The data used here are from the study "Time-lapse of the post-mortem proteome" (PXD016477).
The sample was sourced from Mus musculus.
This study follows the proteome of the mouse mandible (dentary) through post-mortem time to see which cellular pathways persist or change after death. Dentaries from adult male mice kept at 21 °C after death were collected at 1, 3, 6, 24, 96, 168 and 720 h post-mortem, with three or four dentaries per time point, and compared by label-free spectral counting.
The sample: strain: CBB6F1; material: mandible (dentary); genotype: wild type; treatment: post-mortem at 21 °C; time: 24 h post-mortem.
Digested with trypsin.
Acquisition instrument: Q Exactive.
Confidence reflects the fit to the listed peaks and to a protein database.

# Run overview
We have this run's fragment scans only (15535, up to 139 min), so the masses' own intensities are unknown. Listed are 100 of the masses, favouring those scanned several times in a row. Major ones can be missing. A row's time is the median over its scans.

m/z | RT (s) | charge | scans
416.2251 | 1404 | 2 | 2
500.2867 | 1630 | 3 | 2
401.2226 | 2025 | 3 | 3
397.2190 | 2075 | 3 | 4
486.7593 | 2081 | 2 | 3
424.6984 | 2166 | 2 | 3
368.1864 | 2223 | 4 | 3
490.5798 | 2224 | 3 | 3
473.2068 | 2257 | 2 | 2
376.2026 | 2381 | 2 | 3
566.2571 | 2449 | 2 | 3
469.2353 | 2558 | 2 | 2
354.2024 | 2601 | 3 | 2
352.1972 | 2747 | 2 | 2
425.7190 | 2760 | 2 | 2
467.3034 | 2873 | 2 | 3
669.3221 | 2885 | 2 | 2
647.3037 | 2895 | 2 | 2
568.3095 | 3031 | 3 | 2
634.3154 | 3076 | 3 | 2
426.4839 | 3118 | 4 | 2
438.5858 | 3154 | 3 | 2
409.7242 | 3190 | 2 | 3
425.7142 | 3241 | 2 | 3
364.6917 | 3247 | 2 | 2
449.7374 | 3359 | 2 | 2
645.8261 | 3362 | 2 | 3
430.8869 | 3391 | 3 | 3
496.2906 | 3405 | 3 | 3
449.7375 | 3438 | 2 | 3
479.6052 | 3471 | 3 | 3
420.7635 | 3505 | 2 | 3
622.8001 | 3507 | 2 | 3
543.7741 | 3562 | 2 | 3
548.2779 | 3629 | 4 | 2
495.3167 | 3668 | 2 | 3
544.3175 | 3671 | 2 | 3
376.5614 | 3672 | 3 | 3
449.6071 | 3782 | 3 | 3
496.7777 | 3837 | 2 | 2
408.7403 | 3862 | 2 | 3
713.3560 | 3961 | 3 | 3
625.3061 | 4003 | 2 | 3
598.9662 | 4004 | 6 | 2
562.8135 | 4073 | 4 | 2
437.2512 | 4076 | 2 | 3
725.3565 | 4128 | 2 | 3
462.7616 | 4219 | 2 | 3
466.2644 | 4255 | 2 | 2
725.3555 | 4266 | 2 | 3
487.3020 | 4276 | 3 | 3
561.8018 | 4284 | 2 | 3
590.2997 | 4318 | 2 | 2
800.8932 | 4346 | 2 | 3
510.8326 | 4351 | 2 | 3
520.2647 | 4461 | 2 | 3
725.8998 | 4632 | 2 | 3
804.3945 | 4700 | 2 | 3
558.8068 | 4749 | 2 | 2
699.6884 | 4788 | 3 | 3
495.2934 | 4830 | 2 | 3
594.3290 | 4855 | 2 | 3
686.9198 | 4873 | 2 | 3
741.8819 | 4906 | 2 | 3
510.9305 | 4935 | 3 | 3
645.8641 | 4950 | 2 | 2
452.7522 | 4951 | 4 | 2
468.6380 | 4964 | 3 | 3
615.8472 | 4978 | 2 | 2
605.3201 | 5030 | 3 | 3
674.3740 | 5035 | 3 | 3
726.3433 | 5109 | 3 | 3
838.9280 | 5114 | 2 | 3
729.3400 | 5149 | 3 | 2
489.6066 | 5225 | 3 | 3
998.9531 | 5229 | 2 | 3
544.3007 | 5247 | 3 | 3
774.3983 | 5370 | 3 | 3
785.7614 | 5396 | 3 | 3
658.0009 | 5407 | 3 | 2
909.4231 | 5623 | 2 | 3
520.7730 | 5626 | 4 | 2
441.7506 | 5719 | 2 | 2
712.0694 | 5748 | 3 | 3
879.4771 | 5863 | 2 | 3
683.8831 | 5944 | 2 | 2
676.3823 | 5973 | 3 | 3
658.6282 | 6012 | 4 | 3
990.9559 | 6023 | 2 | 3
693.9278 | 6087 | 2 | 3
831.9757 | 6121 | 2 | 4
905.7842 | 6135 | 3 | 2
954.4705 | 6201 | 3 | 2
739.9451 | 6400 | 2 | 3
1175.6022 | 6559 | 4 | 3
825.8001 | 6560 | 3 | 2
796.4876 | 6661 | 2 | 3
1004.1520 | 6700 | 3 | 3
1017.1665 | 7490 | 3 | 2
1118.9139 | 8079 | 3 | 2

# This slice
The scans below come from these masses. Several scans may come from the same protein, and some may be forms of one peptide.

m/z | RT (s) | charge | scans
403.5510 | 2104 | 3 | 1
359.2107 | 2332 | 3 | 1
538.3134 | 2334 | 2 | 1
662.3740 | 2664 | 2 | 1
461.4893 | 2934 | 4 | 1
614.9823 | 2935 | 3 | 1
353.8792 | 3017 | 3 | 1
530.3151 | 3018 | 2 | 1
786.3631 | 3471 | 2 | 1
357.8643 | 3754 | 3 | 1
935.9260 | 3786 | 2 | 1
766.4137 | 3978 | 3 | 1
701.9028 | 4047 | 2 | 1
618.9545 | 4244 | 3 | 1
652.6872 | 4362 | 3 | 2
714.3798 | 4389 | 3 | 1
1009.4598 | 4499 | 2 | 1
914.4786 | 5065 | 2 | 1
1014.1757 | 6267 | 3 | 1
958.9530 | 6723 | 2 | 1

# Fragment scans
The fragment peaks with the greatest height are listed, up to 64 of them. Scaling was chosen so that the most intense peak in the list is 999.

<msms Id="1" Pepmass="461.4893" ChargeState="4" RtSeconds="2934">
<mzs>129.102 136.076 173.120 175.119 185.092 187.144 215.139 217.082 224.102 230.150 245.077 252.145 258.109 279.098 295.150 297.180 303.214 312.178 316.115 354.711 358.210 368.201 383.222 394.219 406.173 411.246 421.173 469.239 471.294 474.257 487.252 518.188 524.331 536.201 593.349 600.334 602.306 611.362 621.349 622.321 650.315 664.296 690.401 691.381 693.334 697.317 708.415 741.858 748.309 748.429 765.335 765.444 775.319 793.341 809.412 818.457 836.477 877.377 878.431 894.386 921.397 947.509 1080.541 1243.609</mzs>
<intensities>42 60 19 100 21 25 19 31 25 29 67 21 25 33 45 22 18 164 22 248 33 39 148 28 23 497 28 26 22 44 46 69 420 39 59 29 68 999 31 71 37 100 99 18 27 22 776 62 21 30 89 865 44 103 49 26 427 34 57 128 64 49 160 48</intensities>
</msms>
Top candidate: ITKQEYDEAGPSIVHR
Confidence in the match: almost certain, 99%
Could also be: nothing close
Source protein: Actin, alpha skeletal muscle (Acta1, P68134)
Peak labels: 136.08 [immonium Y], 175.12 [y1], 185.09 [int. PS], 187.14 [a2], 215.14 [b2], 217.08 [int. DE-CO], 230.15 [int. TK], 245.08 [int. DE], 258.11 [int. QE], 279.10 [int. YD], 295.15 [y2-NH3], 297.18 [y5-H2O++], 312.18 [y2], 316.12 [int. DEA], 354.71 [y6++], 358.21 [int. TKQ], 383.22 [y7++], 394.22 [y3-NH3], 411.25 [y3], 421.17 [int. QEY], 471.29 [b4], 474.26 [y9-H2O++], 487.25 [int. TKQE], 524.33 [y4], 536.20 [int. QEYD], 593.35 [y5-H2O], 600.33 [b5], 611.36 [y5], 690.40 [y6-H2O], 708.42 [y6], 741.86 [y13-H2O++], 765.44 [y7], 818.46 [y8-H2O], 836.48 [y8], 878.43 [b7], 947.51 [y9-H2O], 1080.54 [y10], 1243.61 [y11]

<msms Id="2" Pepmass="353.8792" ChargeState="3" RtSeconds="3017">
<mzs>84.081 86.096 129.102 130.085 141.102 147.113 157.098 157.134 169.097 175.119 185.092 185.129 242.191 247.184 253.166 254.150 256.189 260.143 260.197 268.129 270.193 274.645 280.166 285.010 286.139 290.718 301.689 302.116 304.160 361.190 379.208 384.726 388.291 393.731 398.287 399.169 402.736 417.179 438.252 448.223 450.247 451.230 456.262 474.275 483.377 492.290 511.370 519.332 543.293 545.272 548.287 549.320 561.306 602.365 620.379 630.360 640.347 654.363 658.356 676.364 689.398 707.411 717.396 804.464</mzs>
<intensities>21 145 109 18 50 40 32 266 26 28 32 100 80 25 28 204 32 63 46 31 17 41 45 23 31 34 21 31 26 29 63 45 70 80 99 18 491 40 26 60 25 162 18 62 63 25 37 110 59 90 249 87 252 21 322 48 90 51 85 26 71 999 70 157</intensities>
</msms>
Top candidate: ALAPSTMKIK
Confidence in the match: almost certain, 99%
Could also be: nothing close
Source protein: Actin, alpha skeletal muscle (Acta1, P68134) (or a close relative)
Peak labels: 84.08 [immonium K-NH3], 86.10 [immonium L/I], 129.10 [y1-H2O], 130.09 [y1-NH3], 141.10 [int. AP-CO], 147.11 [y1], 157.10 [int. PS-CO], 157.13 [a2], 169.10 [int. AP], 185.09 [int. PS], 185.13 [b2], 260.14 [int. MK], 260.20 [y2], 268.13 [int. PST-H2O], 286.14 [int. PST], 301.69 [y5-H2O++], 361.19 [int. TMK], 388.29 [y3], 393.73 [y7-H2O++], 402.74 [y7++], 417.18 [int. PSTM], 438.25 [y8++], 448.22 [int. STMK], 474.28 [int. TMKI], 519.33 [y4], 545.27 [int. PSTMK], 602.37 [y5-H2O], 620.38 [y5], 658.36 [int. PSTMKI], 689.40 [y6-H2O], 707.41 [y6], 804.46 [y7]

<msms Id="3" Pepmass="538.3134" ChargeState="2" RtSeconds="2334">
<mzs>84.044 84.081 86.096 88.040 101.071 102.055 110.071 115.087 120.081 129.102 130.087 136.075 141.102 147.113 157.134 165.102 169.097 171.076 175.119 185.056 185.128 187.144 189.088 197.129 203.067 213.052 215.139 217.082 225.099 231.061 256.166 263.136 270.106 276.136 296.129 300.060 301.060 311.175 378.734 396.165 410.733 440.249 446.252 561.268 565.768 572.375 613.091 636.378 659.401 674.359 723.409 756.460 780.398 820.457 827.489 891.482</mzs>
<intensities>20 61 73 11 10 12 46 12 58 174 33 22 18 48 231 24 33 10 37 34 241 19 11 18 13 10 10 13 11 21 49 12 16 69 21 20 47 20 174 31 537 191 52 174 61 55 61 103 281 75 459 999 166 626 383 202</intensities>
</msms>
Relative to scan 2, this peptide measures about 16.00 Da heavier. Recurring here: scan 2's b2 and y1. Moved by the same mass, divided by the ion's charge: that scan's y5 to 636.38, y6 to 723.41, y7 to 820.46, y7++ to 410.73, y8++ to 446.25.
Top candidate: ALAPSTM[+15.9949]KIK
Confidence in the match: almost certain, 99%
Could also be: nothing close
Source protein: Actin, alpha skeletal muscle (Acta1, P68134) (or a close relative)
Peak labels: 84.08 [immonium K-NH3], 86.10 [immonium L/I], 129.10 [y1-H2O], 130.09 [y1-NH3], 141.10 [int. AP-CO], 147.11 [y1], 157.13 [a2], 169.10 [int. AP], 171.08 [int. ST-H2O], 185.13 [b2], 189.09 [int. ST], 256.17 [b3], 276.14 [int. M[+15.9949]K], 378.73 [y7-CH4SO++], 410.73 [y7++], 440.25 [b5], 446.25 [y8++], 561.27 [int. PSTM[+15.9949]K], 572.38 [y5-CH4SO], 636.38 [y5], 674.36 [int. PSTM[+15.9949]KI], 723.41 [y6], 756.46 [y7-CH4SO], 820.46 [y7]

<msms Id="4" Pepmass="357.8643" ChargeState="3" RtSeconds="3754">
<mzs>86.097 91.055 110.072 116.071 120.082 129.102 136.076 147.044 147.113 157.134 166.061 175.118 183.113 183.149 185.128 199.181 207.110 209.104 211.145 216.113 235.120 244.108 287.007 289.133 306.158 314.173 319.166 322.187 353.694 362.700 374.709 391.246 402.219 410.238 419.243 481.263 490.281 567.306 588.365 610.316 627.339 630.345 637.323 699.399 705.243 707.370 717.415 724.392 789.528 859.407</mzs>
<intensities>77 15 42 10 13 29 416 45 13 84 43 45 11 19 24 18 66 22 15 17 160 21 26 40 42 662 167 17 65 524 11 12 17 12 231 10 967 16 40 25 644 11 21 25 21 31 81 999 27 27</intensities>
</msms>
Top candidate: YALPHAIMR
Confidence in the match: almost certain, 99%
Could also be: nothing close
Source protein: Actin, alpha skeletal muscle (Acta1, P68134) (or a close relative)
Peak labels: 86.10 [immonium L/I], 110.07 [immonium H], 136.08 [immonium Y], 157.13 [int. AL-CO], 175.12 [y1], 183.15 [int. LP-CO], 185.13 [int. AL], 207.11 [a2], 209.10 [int. HA], 211.15 [int. LP], 235.12 [int. PH], 289.13 [y2-NH3], 306.16 [y2], 314.17 [y5++], 322.19 [int. HAI], 362.70 [y6++], 374.71 [b7-H2O++], 402.22 [y3-NH3], 419.24 [y3], 490.28 [y4], 610.32 [y5-NH3], 627.34 [y5], 707.37 [y6-NH3], 724.39 [y6]

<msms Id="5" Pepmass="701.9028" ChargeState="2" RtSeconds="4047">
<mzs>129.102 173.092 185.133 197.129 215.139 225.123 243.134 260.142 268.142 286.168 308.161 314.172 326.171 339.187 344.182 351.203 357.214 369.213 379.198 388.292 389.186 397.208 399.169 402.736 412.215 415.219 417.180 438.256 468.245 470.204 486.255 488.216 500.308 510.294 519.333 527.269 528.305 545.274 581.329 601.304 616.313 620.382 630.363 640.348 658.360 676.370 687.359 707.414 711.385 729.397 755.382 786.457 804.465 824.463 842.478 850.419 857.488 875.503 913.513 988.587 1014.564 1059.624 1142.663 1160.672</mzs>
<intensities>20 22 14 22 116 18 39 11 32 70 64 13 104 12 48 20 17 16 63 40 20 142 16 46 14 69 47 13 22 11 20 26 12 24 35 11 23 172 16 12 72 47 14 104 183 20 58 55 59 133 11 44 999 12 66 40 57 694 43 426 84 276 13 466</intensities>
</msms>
Against scan 2, the neutral mass is about 343.18 Da heavier. Shared peaks include scan 2's y3, y4, y5, y6, y7, y7++ and y8++. Moved by the same mass: scan 2's b2 to 528.31 (b5 here).
Top candidate: EITALAPSTMKIK
Confidence in the match: almost certain, 99%
Could also be: nothing close
Source protein: Actin, alpha skeletal muscle (Acta1, P68134) (or a close relative)
Peak labels: 129.10 [y1-H2O], 173.09 [int. TA], 215.14 [a2], 225.12 [b2-H2O], 243.13 [b2], 260.14 [int. MK], 326.17 [b3-H2O], 344.18 [b3], 357.21 [int. TALA], 369.21 [int. LAPS], 388.29 [y3], 397.21 [b4-H2O], 402.74 [y7++], 415.22 [b4], 417.18 [int. PSTM], 438.26 [y8++], 500.31 [a5], 510.29 [b5-H2O], 519.33 [y4], 528.31 [b5], 545.27 [int. PSTMK], 581.33 [b6-H2O], 620.38 [y5], 658.36 [int. PSTMKI], 707.41 [y6], 786.46 [y7-H2O], 804.47 [y7], 857.49 [y8-H2O], 875.50 [y8], 988.59 [y9], 1059.62 [y10], 1142.66 [y11-H2O], 1160.67 [y11]

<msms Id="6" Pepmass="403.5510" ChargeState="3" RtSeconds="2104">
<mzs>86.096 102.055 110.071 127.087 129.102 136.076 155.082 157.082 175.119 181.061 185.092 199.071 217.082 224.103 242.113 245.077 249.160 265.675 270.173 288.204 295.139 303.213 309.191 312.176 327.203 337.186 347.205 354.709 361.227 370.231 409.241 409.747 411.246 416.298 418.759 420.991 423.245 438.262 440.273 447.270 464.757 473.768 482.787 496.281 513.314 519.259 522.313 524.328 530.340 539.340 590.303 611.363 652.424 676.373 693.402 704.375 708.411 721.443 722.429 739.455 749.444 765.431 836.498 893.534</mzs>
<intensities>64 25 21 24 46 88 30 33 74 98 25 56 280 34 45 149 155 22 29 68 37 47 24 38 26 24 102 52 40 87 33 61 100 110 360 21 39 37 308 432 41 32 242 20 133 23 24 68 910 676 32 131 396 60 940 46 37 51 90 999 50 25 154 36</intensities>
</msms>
Top candidate: DEAGPSIVHRK
Confidence in the match: almost certain, 99%
Could also be: nothing close
Source protein: Actin, alpha skeletal muscle (Acta1, P68134) (or a close relative)
Peak labels: 86.10 [immonium L/I], 102.06 [immonium E], 110.07 [immonium H], 127.09 [int. GP-CO], 129.10 [y1-H2O], 155.08 [int. GP], 185.09 [int. PS], 217.08 [a2], 224.10 [int. GPS-H2O], 242.11 [int. GPS], 245.08 [b2], 270.17 [y4++], 303.21 [y2], 361.23 [y6-H2O++], 370.23 [y6++], 418.76 [y7++], 423.25 [y3-NH3], 438.26 [y8-H2O++], 440.27 [y3], 447.27 [y8++], 482.79 [y9++], 522.31 [y4-NH3], 539.34 [y4], 652.42 [y5], 721.44 [y6-H2O], 722.43 [y6-NH3], 739.46 [y6], 893.53 [y8]

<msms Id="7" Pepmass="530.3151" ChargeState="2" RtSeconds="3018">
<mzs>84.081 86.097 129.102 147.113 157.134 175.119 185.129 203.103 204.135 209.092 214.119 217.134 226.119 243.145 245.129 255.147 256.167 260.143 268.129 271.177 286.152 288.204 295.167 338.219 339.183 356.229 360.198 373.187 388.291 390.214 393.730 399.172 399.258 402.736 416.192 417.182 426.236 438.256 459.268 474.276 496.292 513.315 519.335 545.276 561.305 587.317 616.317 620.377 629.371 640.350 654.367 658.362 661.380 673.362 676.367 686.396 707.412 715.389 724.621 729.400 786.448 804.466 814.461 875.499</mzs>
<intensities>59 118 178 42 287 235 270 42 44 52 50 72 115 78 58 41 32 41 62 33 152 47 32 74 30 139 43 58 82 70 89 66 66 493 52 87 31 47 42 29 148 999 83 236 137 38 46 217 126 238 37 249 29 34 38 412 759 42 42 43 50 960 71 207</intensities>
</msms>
The same neutral mass as scan 2, in a different charge state and at about the same time. The peaks in common include scan 2's y1, y3, y4, y5, y6, y7, y7++ and y8++.
Top candidate: ALAPSTMKIK
Confidence in the match: almost certain, 99%
Could also be: nothing close
Source protein: Actin, alpha skeletal muscle (Acta1, P68134) (or a close relative)
Peak labels: 84.08 [immonium K-NH3], 86.10 [immonium L/I], 129.10 [y1-H2O], 147.11 [y1], 157.13 [a2], 185.13 [b2], 256.17 [b3], 260.14 [int. MK], 388.29 [y3], 393.73 [y7-H2O++], 402.74 [y7++], 417.18 [int. PSTM], 438.26 [y8++], 474.28 [int. TMKI], 519.34 [y4], 545.28 [int. PSTMK], 620.38 [y5], 658.36 [int. PSTMKI], 707.41 [y6], 786.45 [y7-H2O], 804.47 [y7], 875.50 [y8]

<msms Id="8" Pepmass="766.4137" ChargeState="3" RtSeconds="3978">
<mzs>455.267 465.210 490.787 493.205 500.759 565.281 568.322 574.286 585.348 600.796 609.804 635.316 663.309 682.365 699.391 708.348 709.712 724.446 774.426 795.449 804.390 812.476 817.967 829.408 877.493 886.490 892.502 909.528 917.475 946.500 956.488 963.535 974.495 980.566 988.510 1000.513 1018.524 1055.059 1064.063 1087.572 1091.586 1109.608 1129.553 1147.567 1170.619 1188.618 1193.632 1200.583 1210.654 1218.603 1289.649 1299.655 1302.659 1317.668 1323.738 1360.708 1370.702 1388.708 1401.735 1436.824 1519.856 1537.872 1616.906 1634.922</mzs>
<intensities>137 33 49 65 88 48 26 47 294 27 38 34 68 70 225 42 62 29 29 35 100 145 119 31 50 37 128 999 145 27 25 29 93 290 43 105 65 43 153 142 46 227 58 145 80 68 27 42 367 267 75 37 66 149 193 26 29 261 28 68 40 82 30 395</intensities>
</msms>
Top candidate: VAPEEHPTLLTEAPLNPKANR
Confidence in the match: almost certain, 99%
Could also be: nothing close
Source protein: Actin, alpha skeletal muscle (Acta1, P68134) (or a close relative)
Peak labels: 455.27 [y8++], 465.21 [int. EHPT], 490.79 [y9++], 493.21 [int. PEEH], 568.32 [y5-NH3], 585.35 [y5], 635.32 [a6], 663.31 [b6], 682.37 [y6-NH3], 699.39 [y6], 709.71 [y19+++], 795.45 [y7-NH3], 812.48 [y7], 817.97 [y15++], 877.49 [y16-H2O++], 886.49 [y16++], 892.50 [y8-NH3], 909.53 [y8], 946.50 [a9], 956.49 [b9-H2O], 963.54 [y9-NH3], 974.50 [b9], 980.57 [y9], 1055.06 [y19-H2O++], 1064.06 [y19++], 1087.57 [b10], 1109.61 [y10], 1170.62 [b11-H2O], 1188.62 [b11], 1193.63 [y11-NH3], 1210.65 [y11], 1299.66 [b12-H2O], 1317.67 [b12], 1323.74 [y12], 1360.71 [a13], 1370.70 [b13-H2O], 1388.71 [b13], 1436.82 [y13], 1519.86 [y14-H2O], 1537.87 [y14], 1616.91 [y15-H2O], 1634.92 [y15]

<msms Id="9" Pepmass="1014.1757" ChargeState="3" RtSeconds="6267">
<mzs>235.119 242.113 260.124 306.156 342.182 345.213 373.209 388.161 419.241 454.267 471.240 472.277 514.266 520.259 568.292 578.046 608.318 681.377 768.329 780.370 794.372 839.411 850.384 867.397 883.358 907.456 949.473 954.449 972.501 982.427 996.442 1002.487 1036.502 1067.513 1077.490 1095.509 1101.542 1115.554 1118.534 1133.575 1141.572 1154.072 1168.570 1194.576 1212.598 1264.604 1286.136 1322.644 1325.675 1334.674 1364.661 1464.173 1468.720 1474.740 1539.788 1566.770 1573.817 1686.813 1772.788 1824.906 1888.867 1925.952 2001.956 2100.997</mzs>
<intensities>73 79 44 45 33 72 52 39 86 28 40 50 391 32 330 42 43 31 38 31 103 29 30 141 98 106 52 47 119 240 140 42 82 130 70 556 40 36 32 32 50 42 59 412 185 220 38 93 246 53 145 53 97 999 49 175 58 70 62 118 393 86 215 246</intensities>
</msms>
Top candidate: TTGIVLDSGDGVTHNVPIYEGYALPHAIM
Confidence in the match: highly likely, 90%
Could also be: nothing close
Source protein: Actin, alpha skeletal muscle (Acta1, P68134) (or a close relative)
Peak labels: 242.11 [b3-H2O], 260.12 [b3], 306.16 [int. PHA], 345.21 [a4], 373.21 [b4], 419.24 [int. ALPH], 454.27 [b5-H2O], 471.24 [y4], 472.28 [b5], 568.29 [y5], 681.38 [y6], 972.50 [y9], 1101.54 [y10], 1115.55 [b12], 1264.60 [y11], 1334.67 [y25++], 1474.74 [y13], 1566.77 [b16], 1573.82 [y14], 1824.91 [y16], 1925.95 [y17]

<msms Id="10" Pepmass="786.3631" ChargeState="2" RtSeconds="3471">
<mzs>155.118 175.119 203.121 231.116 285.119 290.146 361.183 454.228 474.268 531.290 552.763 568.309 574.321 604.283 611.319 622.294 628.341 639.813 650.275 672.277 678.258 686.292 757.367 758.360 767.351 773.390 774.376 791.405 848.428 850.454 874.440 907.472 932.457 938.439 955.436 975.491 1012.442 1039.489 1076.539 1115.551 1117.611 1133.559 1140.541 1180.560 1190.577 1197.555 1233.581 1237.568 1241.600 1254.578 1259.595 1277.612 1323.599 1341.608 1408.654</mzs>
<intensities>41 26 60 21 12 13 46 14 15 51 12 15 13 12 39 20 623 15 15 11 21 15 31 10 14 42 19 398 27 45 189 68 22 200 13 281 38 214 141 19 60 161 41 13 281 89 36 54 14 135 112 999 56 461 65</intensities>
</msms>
Top candidate: VMSGGTTM[+15.9949]YPGIADR
Confidence in the match: almost certain, 99%
Could also be: nothing close
Source protein: Actin, alpha skeletal muscle (Acta1, P68134)
Peak labels: 175.12 [y1], 203.12 [a2], 231.12 [b2], 290.15 [y2], 361.18 [y3], 454.23 [int. PGIAD], 474.27 [y4], 531.29 [y5], 611.32 [y6-NH3], 628.34 [y6], 773.39 [y7-H2O], 774.38 [y7-NH3], 791.41 [y7], 874.44 [y8-CH4SO], 938.44 [y8], 975.49 [y9-CH4SO], 1039.49 [y9], 1076.54 [y10-CH4SO], 1133.56 [y11-CH4SO], 1140.54 [y10], 1190.58 [y12-CH4SO], 1197.56 [y11], 1254.58 [y12], 1277.61 [y13-CH4SO], 1323.60 [y13-H2O], 1341.61 [y13], 1408.65 [y14-CH4SO]

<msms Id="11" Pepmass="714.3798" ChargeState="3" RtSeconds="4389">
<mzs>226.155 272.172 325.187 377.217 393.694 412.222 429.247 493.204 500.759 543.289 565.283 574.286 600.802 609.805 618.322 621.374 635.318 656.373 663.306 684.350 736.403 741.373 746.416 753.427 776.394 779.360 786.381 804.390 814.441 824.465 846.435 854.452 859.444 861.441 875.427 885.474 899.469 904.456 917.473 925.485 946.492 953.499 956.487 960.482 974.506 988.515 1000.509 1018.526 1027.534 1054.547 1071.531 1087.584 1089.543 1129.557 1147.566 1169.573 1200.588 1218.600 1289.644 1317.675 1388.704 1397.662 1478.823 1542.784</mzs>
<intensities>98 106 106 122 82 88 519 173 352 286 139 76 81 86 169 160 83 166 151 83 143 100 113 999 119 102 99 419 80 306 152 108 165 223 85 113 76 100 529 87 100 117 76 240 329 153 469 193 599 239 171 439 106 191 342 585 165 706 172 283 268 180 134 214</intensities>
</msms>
Against scan 8, the neutral mass is about 156.10 Da lighter. The peaks in common include scan 8's b6, b9, b10, b12 and b13. Moved by the same mass, divided by the ion's charge: scan 8's y5 to 429.25 (y4 here), y6 to 543.29 (y5 here), y7 to 656.37 (y6 here), y8 to 753.43 (y7 here), y8++ to 377.22 (y7++ here).
Top candidate: VAPEEHPTLLTEAPLNPKAN
Confidence in the match: highly likely, 90%
Could also be: nothing close
Source protein: Actin, alpha skeletal muscle (Acta1, P68134) (or a close relative)
Peak labels: 325.19 [int. PLN], 377.22 [y7++], 412.22 [y4-NH3], 429.25 [y4], 493.20 [int. PEEH], 543.29 [y5], 621.37 [int. PLNPKA], 635.32 [a6], 656.37 [y6], 663.31 [b6], 736.40 [y7-NH3], 753.43 [y7], 824.47 [y8], 953.50 [y9], 956.49 [b9-H2O], 974.51 [b9], 1054.55 [y10], 1087.58 [b10], 1317.68 [b12], 1388.70 [b13], 1478.82 [y14]

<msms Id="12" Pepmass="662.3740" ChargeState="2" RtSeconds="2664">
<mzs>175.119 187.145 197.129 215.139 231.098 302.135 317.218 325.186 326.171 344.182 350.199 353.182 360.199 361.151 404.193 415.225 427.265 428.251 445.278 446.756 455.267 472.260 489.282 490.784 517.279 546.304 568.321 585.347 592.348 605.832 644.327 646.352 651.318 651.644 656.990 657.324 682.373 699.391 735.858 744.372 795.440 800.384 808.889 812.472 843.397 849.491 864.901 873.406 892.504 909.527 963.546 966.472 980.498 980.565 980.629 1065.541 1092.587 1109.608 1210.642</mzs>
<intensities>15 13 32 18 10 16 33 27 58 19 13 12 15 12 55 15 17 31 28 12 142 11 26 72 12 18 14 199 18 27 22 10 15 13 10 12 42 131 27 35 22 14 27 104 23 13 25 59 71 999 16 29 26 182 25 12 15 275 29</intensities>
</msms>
Against scan 8, the neutral mass is about 973.49 Da lighter. The peaks in common include that scan's y5, y6, y7, y8, y8++, y9, y9++ and y10. Moved by the same mass: that scan's b11 to 215.14 (b2 here), b12 to 344.18 (b3 here).
Top candidate: LTEAPLNPKANR
Confidence in the match: almost certain, 99%
Could also be: nothing close
Source protein: Actin, alpha skeletal muscle (Acta1, P68134) (or a close relative)
Peak labels: 175.12 [y1], 187.15 [a2], 197.13 [b2-H2O], 215.14 [b2], 231.10 [int. TE], 302.14 [int. TEA], 325.19 [int. PLN], 326.17 [b3-H2O], 344.18 [b3], 350.20 [y6++], 360.20 [y3], 446.76 [y8-NH3++], 455.27 [y8++], 490.78 [y9++], 546.30 [y10-H2O++], 568.32 [y5-NH3], 585.35 [y5], 605.83 [y11++], 699.39 [y6], 812.47 [y7], 892.50 [y8-NH3], 909.53 [y8], 963.55 [y9-NH3], 980.57 [y9], 1092.59 [y10-NH3], 1109.61 [y10]

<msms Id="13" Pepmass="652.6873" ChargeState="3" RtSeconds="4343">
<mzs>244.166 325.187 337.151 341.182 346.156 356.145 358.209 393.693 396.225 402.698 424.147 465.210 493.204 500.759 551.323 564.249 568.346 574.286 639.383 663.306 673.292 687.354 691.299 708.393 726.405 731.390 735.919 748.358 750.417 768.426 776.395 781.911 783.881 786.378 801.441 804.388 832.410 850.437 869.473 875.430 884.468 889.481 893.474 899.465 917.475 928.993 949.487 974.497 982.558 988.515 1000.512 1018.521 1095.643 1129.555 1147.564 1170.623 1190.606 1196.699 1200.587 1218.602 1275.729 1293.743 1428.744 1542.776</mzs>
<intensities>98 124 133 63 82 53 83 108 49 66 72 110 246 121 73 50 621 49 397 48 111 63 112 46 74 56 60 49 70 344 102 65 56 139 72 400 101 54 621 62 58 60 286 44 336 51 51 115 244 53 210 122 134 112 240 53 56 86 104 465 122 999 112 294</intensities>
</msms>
Compared with scan 11, the neutral mass is about 185.08 Da lighter. The peaks in common include scan 11's b6 and b9. Shifted by that mass: scan 11's y4 to 244.17 (y2 here), y5 to 358.21 (y3 here), y7 to 568.35 (y5 here), y8 to 639.38 (y6 here), y9 to 768.43 (y7 here).
Top candidate: VAPEEHPTLLTEAPLNPK
Confidence in the match: almost certain, 99%
Could also be: nothing close
Source protein: Actin, alpha skeletal muscle (Acta1, P68134) (or a close relative)
Peak labels: 244.17 [y2], 325.19 [int. PLN], 341.18 [y3-NH3], 356.15 [int. PEE], 358.21 [y3], 396.23 [int. APLN], 465.21 [int. EHPT], 493.20 [int. PEEH], 551.32 [y5-NH3], 568.35 [y5], 639.38 [y6], 663.31 [b6], 750.42 [y7-H2O], 768.43 [y7], 869.47 [y8], 884.47 [y16-H2O++], 893.47 [y16++], 928.99 [y17++], 974.50 [b9], 982.56 [y9], 1095.64 [y10], 1170.62 [b11-H2O], 1196.70 [y11], 1275.73 [y12-H2O], 1293.74 [y12]

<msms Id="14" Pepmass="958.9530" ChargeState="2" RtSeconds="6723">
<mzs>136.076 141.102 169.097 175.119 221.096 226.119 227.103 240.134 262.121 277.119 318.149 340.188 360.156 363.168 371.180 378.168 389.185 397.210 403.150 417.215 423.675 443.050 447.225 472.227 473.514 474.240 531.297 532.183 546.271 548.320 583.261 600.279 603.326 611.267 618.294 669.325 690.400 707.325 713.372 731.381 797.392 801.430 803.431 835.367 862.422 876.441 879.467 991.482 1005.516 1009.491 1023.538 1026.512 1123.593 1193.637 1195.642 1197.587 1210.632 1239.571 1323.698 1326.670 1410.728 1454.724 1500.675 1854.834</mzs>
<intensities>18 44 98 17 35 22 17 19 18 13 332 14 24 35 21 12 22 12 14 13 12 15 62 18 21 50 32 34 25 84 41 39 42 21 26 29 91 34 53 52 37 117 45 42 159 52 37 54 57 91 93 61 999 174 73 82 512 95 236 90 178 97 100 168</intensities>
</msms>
Top candidate: EKMTQIMFETFNVPAM
Confidence in the match: almost certain, 99%
Could also be: nothing close
Source protein: Actin, alpha skeletal muscle (Acta1, P68134) (or a close relative)
Peak labels: 221.10 [y2], 240.13 [b2-H2O], 318.15 [y3], 360.16 [int. FET-H2O], 363.17 [int. TFN], 371.18 [b3-H2O], 378.17 [int. FET], 389.19 [b3], 417.22 [y4], 472.23 [b4-H2O], 474.24 [int. MTQI], 600.28 [b5-H2O], 618.29 [b5], 713.37 [b6-H2O], 731.38 [b6], 862.42 [b7], 991.48 [b8-H2O], 1009.49 [b8], 1239.57 [b10], 1500.68 [b12]

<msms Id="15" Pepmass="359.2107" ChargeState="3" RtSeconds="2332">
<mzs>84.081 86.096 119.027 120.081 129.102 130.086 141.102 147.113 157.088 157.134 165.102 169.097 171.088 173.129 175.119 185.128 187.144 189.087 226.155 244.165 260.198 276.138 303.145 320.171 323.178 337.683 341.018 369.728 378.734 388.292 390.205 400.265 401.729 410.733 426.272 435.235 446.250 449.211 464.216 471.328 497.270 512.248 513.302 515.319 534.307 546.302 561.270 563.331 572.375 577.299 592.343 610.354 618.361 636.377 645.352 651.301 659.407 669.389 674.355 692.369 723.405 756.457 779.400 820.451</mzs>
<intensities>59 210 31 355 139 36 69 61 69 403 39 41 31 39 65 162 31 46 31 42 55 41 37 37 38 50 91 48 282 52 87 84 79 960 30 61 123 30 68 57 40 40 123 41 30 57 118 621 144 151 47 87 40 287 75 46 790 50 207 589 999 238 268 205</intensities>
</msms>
Same neutral mass as scan 3, at another charge and at about the same time. Shared peaks include that scan's b2, y1, y5, y6, y7, y7++ and y8++.
Top candidate: ALAPSTM[+15.9949]KIK
Confidence in the match: almost certain, 99%
Could also be: nothing close
Source protein: Actin, alpha skeletal muscle (Acta1, P68134) (or a close relative)
Peak labels: 84.08 [immonium K-NH3], 86.10 [immonium L/I], 129.10 [y1-H2O], 130.09 [y1-NH3], 147.11 [y1], 157.13 [a2], 185.13 [b2], 260.20 [y2], 378.73 [y7-CH4SO++], 388.29 [y3], 401.73 [y7-H2O++], 410.73 [y7++], 446.25 [y8++], 464.22 [int. STM[+15.9949]K], 471.33 [y4-CH4SO], 561.27 [int. PSTM[+15.9949]K], 572.38 [y5-CH4SO], 618.36 [y5-H2O], 636.38 [y5], 659.41 [y6-CH4SO], 674.36 [int. PSTM[+15.9949]KI], 723.41 [y6], 756.46 [y7-CH4SO], 820.45 [y7]

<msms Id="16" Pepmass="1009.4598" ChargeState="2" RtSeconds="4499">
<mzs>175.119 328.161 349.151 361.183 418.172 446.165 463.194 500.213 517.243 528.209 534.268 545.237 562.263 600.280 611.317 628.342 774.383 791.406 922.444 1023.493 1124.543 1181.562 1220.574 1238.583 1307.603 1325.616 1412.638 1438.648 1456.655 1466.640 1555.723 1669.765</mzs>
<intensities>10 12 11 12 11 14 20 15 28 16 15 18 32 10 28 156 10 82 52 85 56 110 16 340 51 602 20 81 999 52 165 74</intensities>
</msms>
Against scan 10, this peptide measures about 446.19 Da heavier. The peaks in common include that scan's y1, y3, y6 and y7.
Top candidate: YANNVMSGGTTMYPGIADR
Confidence in the match: almost certain, 99%
Could also be: nothing close
Source protein: Actin, alpha skeletal muscle (Acta1, P68134)
Peak labels: 175.12 [y1], 328.16 [int. NNV], 349.15 [b3], 361.18 [y3], 446.17 [b4-NH3], 463.19 [b4], 534.27 [a5], 545.24 [b5-NH3], 562.26 [b5], 611.32 [y6-NH3], 628.34 [y6], 774.38 [y7-NH3], 791.41 [y7], 922.44 [y8], 1023.49 [y9], 1124.54 [y10], 1181.56 [y11], 1220.57 [y12-H2O], 1238.58 [y12], 1307.60 [y13-H2O], 1325.62 [y13], 1438.65 [y14-H2O], 1456.66 [y14], 1555.72 [y15], 1669.77 [y16]

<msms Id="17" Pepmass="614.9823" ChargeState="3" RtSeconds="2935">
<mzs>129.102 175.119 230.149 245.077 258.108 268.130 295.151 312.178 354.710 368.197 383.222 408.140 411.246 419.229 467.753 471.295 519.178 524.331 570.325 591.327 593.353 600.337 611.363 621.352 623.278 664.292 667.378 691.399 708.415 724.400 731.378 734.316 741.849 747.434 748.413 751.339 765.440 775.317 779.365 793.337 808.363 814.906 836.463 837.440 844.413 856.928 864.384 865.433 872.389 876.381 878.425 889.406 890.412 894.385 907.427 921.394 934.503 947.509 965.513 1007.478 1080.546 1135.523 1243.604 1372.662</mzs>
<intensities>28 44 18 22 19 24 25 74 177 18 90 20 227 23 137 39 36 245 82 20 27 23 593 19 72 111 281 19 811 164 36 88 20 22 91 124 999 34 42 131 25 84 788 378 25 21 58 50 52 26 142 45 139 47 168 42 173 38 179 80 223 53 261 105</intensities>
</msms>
Same neutral mass as scan 1, in a different charge state and at about the same time. The peaks in common include that scan's y5, y6, y6++, y7, y7++, y8, y10 and y11.
Top candidate: ITKQEYDEAGPSIVHR
Confidence in the match: almost certain, 99%
Could also be: nothing close
Source protein: Actin, alpha skeletal muscle (Acta1, P68134)
Peak labels: 175.12 [y1], 230.15 [int. TK], 245.08 [int. DE], 258.11 [int. QE], 295.15 [y2-NH3], 312.18 [y2], 354.71 [y6++], 383.22 [y7++], 408.14 [int. EYD], 411.25 [y3], 471.30 [b4], 524.33 [y4], 593.35 [y5-H2O], 600.34 [b5], 611.36 [y5], 691.40 [y6-NH3], 708.42 [y6], 741.85 [y13-H2O++], 747.43 [y7-H2O], 748.41 [y7-NH3], 765.44 [y7], 814.91 [y14++], 836.46 [y8], 856.93 [y15-NH3++], 865.43 [y15++], 878.43 [b7], 947.51 [y9-H2O], 965.51 [y9], 1007.48 [b8], 1080.55 [y10], 1135.52 [b10], 1243.60 [y11], 1372.66 [y12]

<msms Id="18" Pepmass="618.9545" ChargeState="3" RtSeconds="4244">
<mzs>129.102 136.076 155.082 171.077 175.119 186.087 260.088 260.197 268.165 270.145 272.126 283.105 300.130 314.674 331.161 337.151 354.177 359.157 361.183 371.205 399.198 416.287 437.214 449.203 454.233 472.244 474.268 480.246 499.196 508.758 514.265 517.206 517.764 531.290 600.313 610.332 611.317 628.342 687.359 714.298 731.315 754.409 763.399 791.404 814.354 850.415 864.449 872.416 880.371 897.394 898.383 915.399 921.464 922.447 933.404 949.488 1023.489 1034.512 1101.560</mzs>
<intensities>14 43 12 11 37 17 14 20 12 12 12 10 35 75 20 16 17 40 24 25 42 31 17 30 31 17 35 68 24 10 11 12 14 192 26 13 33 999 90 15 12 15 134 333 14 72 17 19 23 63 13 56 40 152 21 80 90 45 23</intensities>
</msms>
Compared with scan 16, this peptide measures about 163.06 Da lighter. The peaks in common include scan 16's y1, y3, y6, y7, y8 and y9. Shifted by that mass: scan 16's b3 to 186.09 (b2 here), b4 to 300.13 (b3 here), b5 to 399.20 (b4 here).
Top candidate: ANNVMSGGTTMYPGIADR
Confidence in the match: almost certain, 99%
Could also be: nothing close
Source protein: Actin, alpha skeletal muscle (Acta1, P68134)
Peak labels: 136.08 [immonium Y], 155.08 [int. PG], 175.12 [y1], 186.09 [b2], 268.17 [int. PGI], 283.11 [b3-NH3], 300.13 [b3], 314.67 [y6++], 361.18 [y3], 371.21 [a4], 399.20 [b4], 454.23 [int. PGIAD], 474.27 [y4], 514.27 [y5-NH3], 531.29 [y5], 610.33 [y6-H2O], 611.32 [y6-NH3], 628.34 [y6], 731.32 [b8], 791.40 [y7], 814.35 [b9-H2O], 915.40 [b10-H2O], 922.45 [y8], 933.40 [b10], 1023.49 [y9]

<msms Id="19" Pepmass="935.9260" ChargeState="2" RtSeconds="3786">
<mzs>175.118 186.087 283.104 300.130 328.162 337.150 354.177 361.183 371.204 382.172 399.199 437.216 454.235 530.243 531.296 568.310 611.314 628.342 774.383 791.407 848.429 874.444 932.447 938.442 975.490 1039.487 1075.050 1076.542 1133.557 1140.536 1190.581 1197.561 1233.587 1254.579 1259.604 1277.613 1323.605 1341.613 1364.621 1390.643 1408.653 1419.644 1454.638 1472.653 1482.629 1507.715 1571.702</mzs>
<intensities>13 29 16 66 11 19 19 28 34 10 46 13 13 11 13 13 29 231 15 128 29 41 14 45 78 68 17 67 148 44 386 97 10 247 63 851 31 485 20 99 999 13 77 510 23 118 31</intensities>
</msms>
Against scan 18, this peptide measures about 16.00 Da heavier. Recurring here: that scan's b2, b3, b4, y1, y3, y6 and y7. Moved by the same mass: that scan's y8 to 938.44, y9 to 1039.49.
Top candidate: ANNVMSGGTTM[+15.9949]YPGIADR
Confidence in the match: almost certain, 99%
Could also be: nothing close
Source protein: Actin, alpha skeletal muscle (Acta1, P68134)
Peak labels: 175.12 [y1], 186.09 [b2], 283.10 [b3-NH3], 300.13 [b3], 328.16 [int. NNV], 361.18 [y3], 371.20 [a4], 382.17 [b4-NH3], 399.20 [b4], 530.24 [b5], 611.31 [y6-NH3], 628.34 [y6], 774.38 [y7-NH3], 791.41 [y7], 874.44 [y8-CH4SO], 938.44 [y8], 975.49 [y9-CH4SO], 1039.49 [y9], 1076.54 [y10-CH4SO], 1133.56 [y11-CH4SO], 1140.54 [y10], 1190.58 [y12-CH4SO], 1197.56 [y11], 1254.58 [y12], 1277.61 [y13-CH4SO], 1323.61 [y13-H2O], 1341.61 [y13], 1408.65 [y14-CH4SO], 1454.64 [y14-H2O], 1472.65 [y14], 1507.72 [y15-CH4SO]

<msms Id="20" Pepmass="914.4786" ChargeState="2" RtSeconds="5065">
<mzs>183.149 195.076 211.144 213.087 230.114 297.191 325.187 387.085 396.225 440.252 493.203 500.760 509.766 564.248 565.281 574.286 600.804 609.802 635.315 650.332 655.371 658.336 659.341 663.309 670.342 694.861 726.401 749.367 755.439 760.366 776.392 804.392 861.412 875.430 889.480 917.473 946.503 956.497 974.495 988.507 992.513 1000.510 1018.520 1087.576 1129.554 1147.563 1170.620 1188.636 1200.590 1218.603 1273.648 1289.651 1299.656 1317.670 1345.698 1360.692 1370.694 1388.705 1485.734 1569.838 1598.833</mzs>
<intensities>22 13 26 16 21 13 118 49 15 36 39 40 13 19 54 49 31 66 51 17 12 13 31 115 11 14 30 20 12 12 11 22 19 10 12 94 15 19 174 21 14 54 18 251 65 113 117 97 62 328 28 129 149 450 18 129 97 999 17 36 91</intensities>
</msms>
Compared with scan 13, this peptide measures about 128.10 Da lighter. Recurring here: that scan's b6 and b9. Moved by the same mass: that scan's y3 to 230.11 (y2 here), y5 to 440.25 (y4 here).
Top candidate: VAPEEHPTLLTEAPLNP
Confidence in the match: almost certain, 99%
Could also be: nothing close
Source protein: Actin, alpha skeletal muscle (Acta1, P68134) (or a close relative)
Peak labels: 183.15 [int. PL-CO], 211.14 [int. PL], 213.09 [y2-NH3], 230.11 [y2], 325.19 [y3-H2O], 396.23 [int. APLN], 440.25 [y4], 493.20 [int. PEEH], 635.32 [a6], 650.33 [b12-H2O++], 655.37 [int. PTLLTE], 659.34 [b12++], 663.31 [b6], 694.86 [b13++], 760.37 [b7], 861.41 [b8], 946.50 [a9], 956.50 [b9-H2O], 974.50 [b9], 1087.58 [b10], 1170.62 [b11-H2O], 1188.64 [b11], 1299.66 [b12-H2O], 1317.67 [b12], 1370.69 [b13-H2O], 1388.71 [b13], 1598.83 [b15]

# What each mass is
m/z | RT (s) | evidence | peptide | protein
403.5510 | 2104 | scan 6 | DEAGPSIVHRK | Acta1 (or a close relative)
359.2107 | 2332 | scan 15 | ALAPSTM[+15.9949]KIK | Acta1 (or a close relative)
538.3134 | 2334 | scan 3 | ALAPSTM[+15.9949]KIK | Acta1 (or a close relative)
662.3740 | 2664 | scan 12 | LTEAPLNPKANR | Acta1 (or a close relative)
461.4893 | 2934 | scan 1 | ITKQEYDEAGPSIVHR | Acta1
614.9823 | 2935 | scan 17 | ITKQEYDEAGPSIVHR | Acta1
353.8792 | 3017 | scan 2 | ALAPSTMKIK | Acta1 (or a close relative)
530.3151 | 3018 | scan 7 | ALAPSTMKIK | Acta1 (or a close relative)
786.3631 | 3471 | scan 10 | VMSGGTTM[+15.9949]YPGIADR | Acta1
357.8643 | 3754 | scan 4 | YALPHAIMR | Acta1 (or a close relative)
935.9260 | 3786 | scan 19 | ANNVMSGGTTM[+15.9949]YPGIADR | Acta1
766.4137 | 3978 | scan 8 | VAPEEHPTLLTEAPLNPKANR | Acta1 (or a close relative)
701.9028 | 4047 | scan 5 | EITALAPSTMKIK | Acta1 (or a close relative)
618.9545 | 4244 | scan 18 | ANNVMSGGTTMYPGIADR | Acta1
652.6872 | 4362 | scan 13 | VAPEEHPTLLTEAPLNPK | Acta1 (or a close relative)
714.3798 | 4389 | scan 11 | VAPEEHPTLLTEAPLNPKAN | Acta1 (or a close relative)
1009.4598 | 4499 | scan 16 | YANNVMSGGTTMYPGIADR | Acta1
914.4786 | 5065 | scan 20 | VAPEEHPTLLTEAPLNP | Acta1 (or a close relative)
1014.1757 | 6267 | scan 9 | TTGIVLDSGDGVTHNVPIYEGYALPHAIM | Acta1 (or a close relative)
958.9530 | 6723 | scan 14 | EKMTQIMFETFNVPAM | Acta1 (or a close relative)

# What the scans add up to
- Scans 1, 2, 3, 4, 5, 6, 7, 8, 9, 10, 11, 12, 13, 14, 15, 16, 17, 18, 19 and 20: 15 peptides of Actin, alpha skeletal muscle (Acta1, P68134). These scans cover residues 98-134, 150-179, 296-314, 318-330 and 359-375 of its 377 residues. 11 of the peptides could also come from a close relative.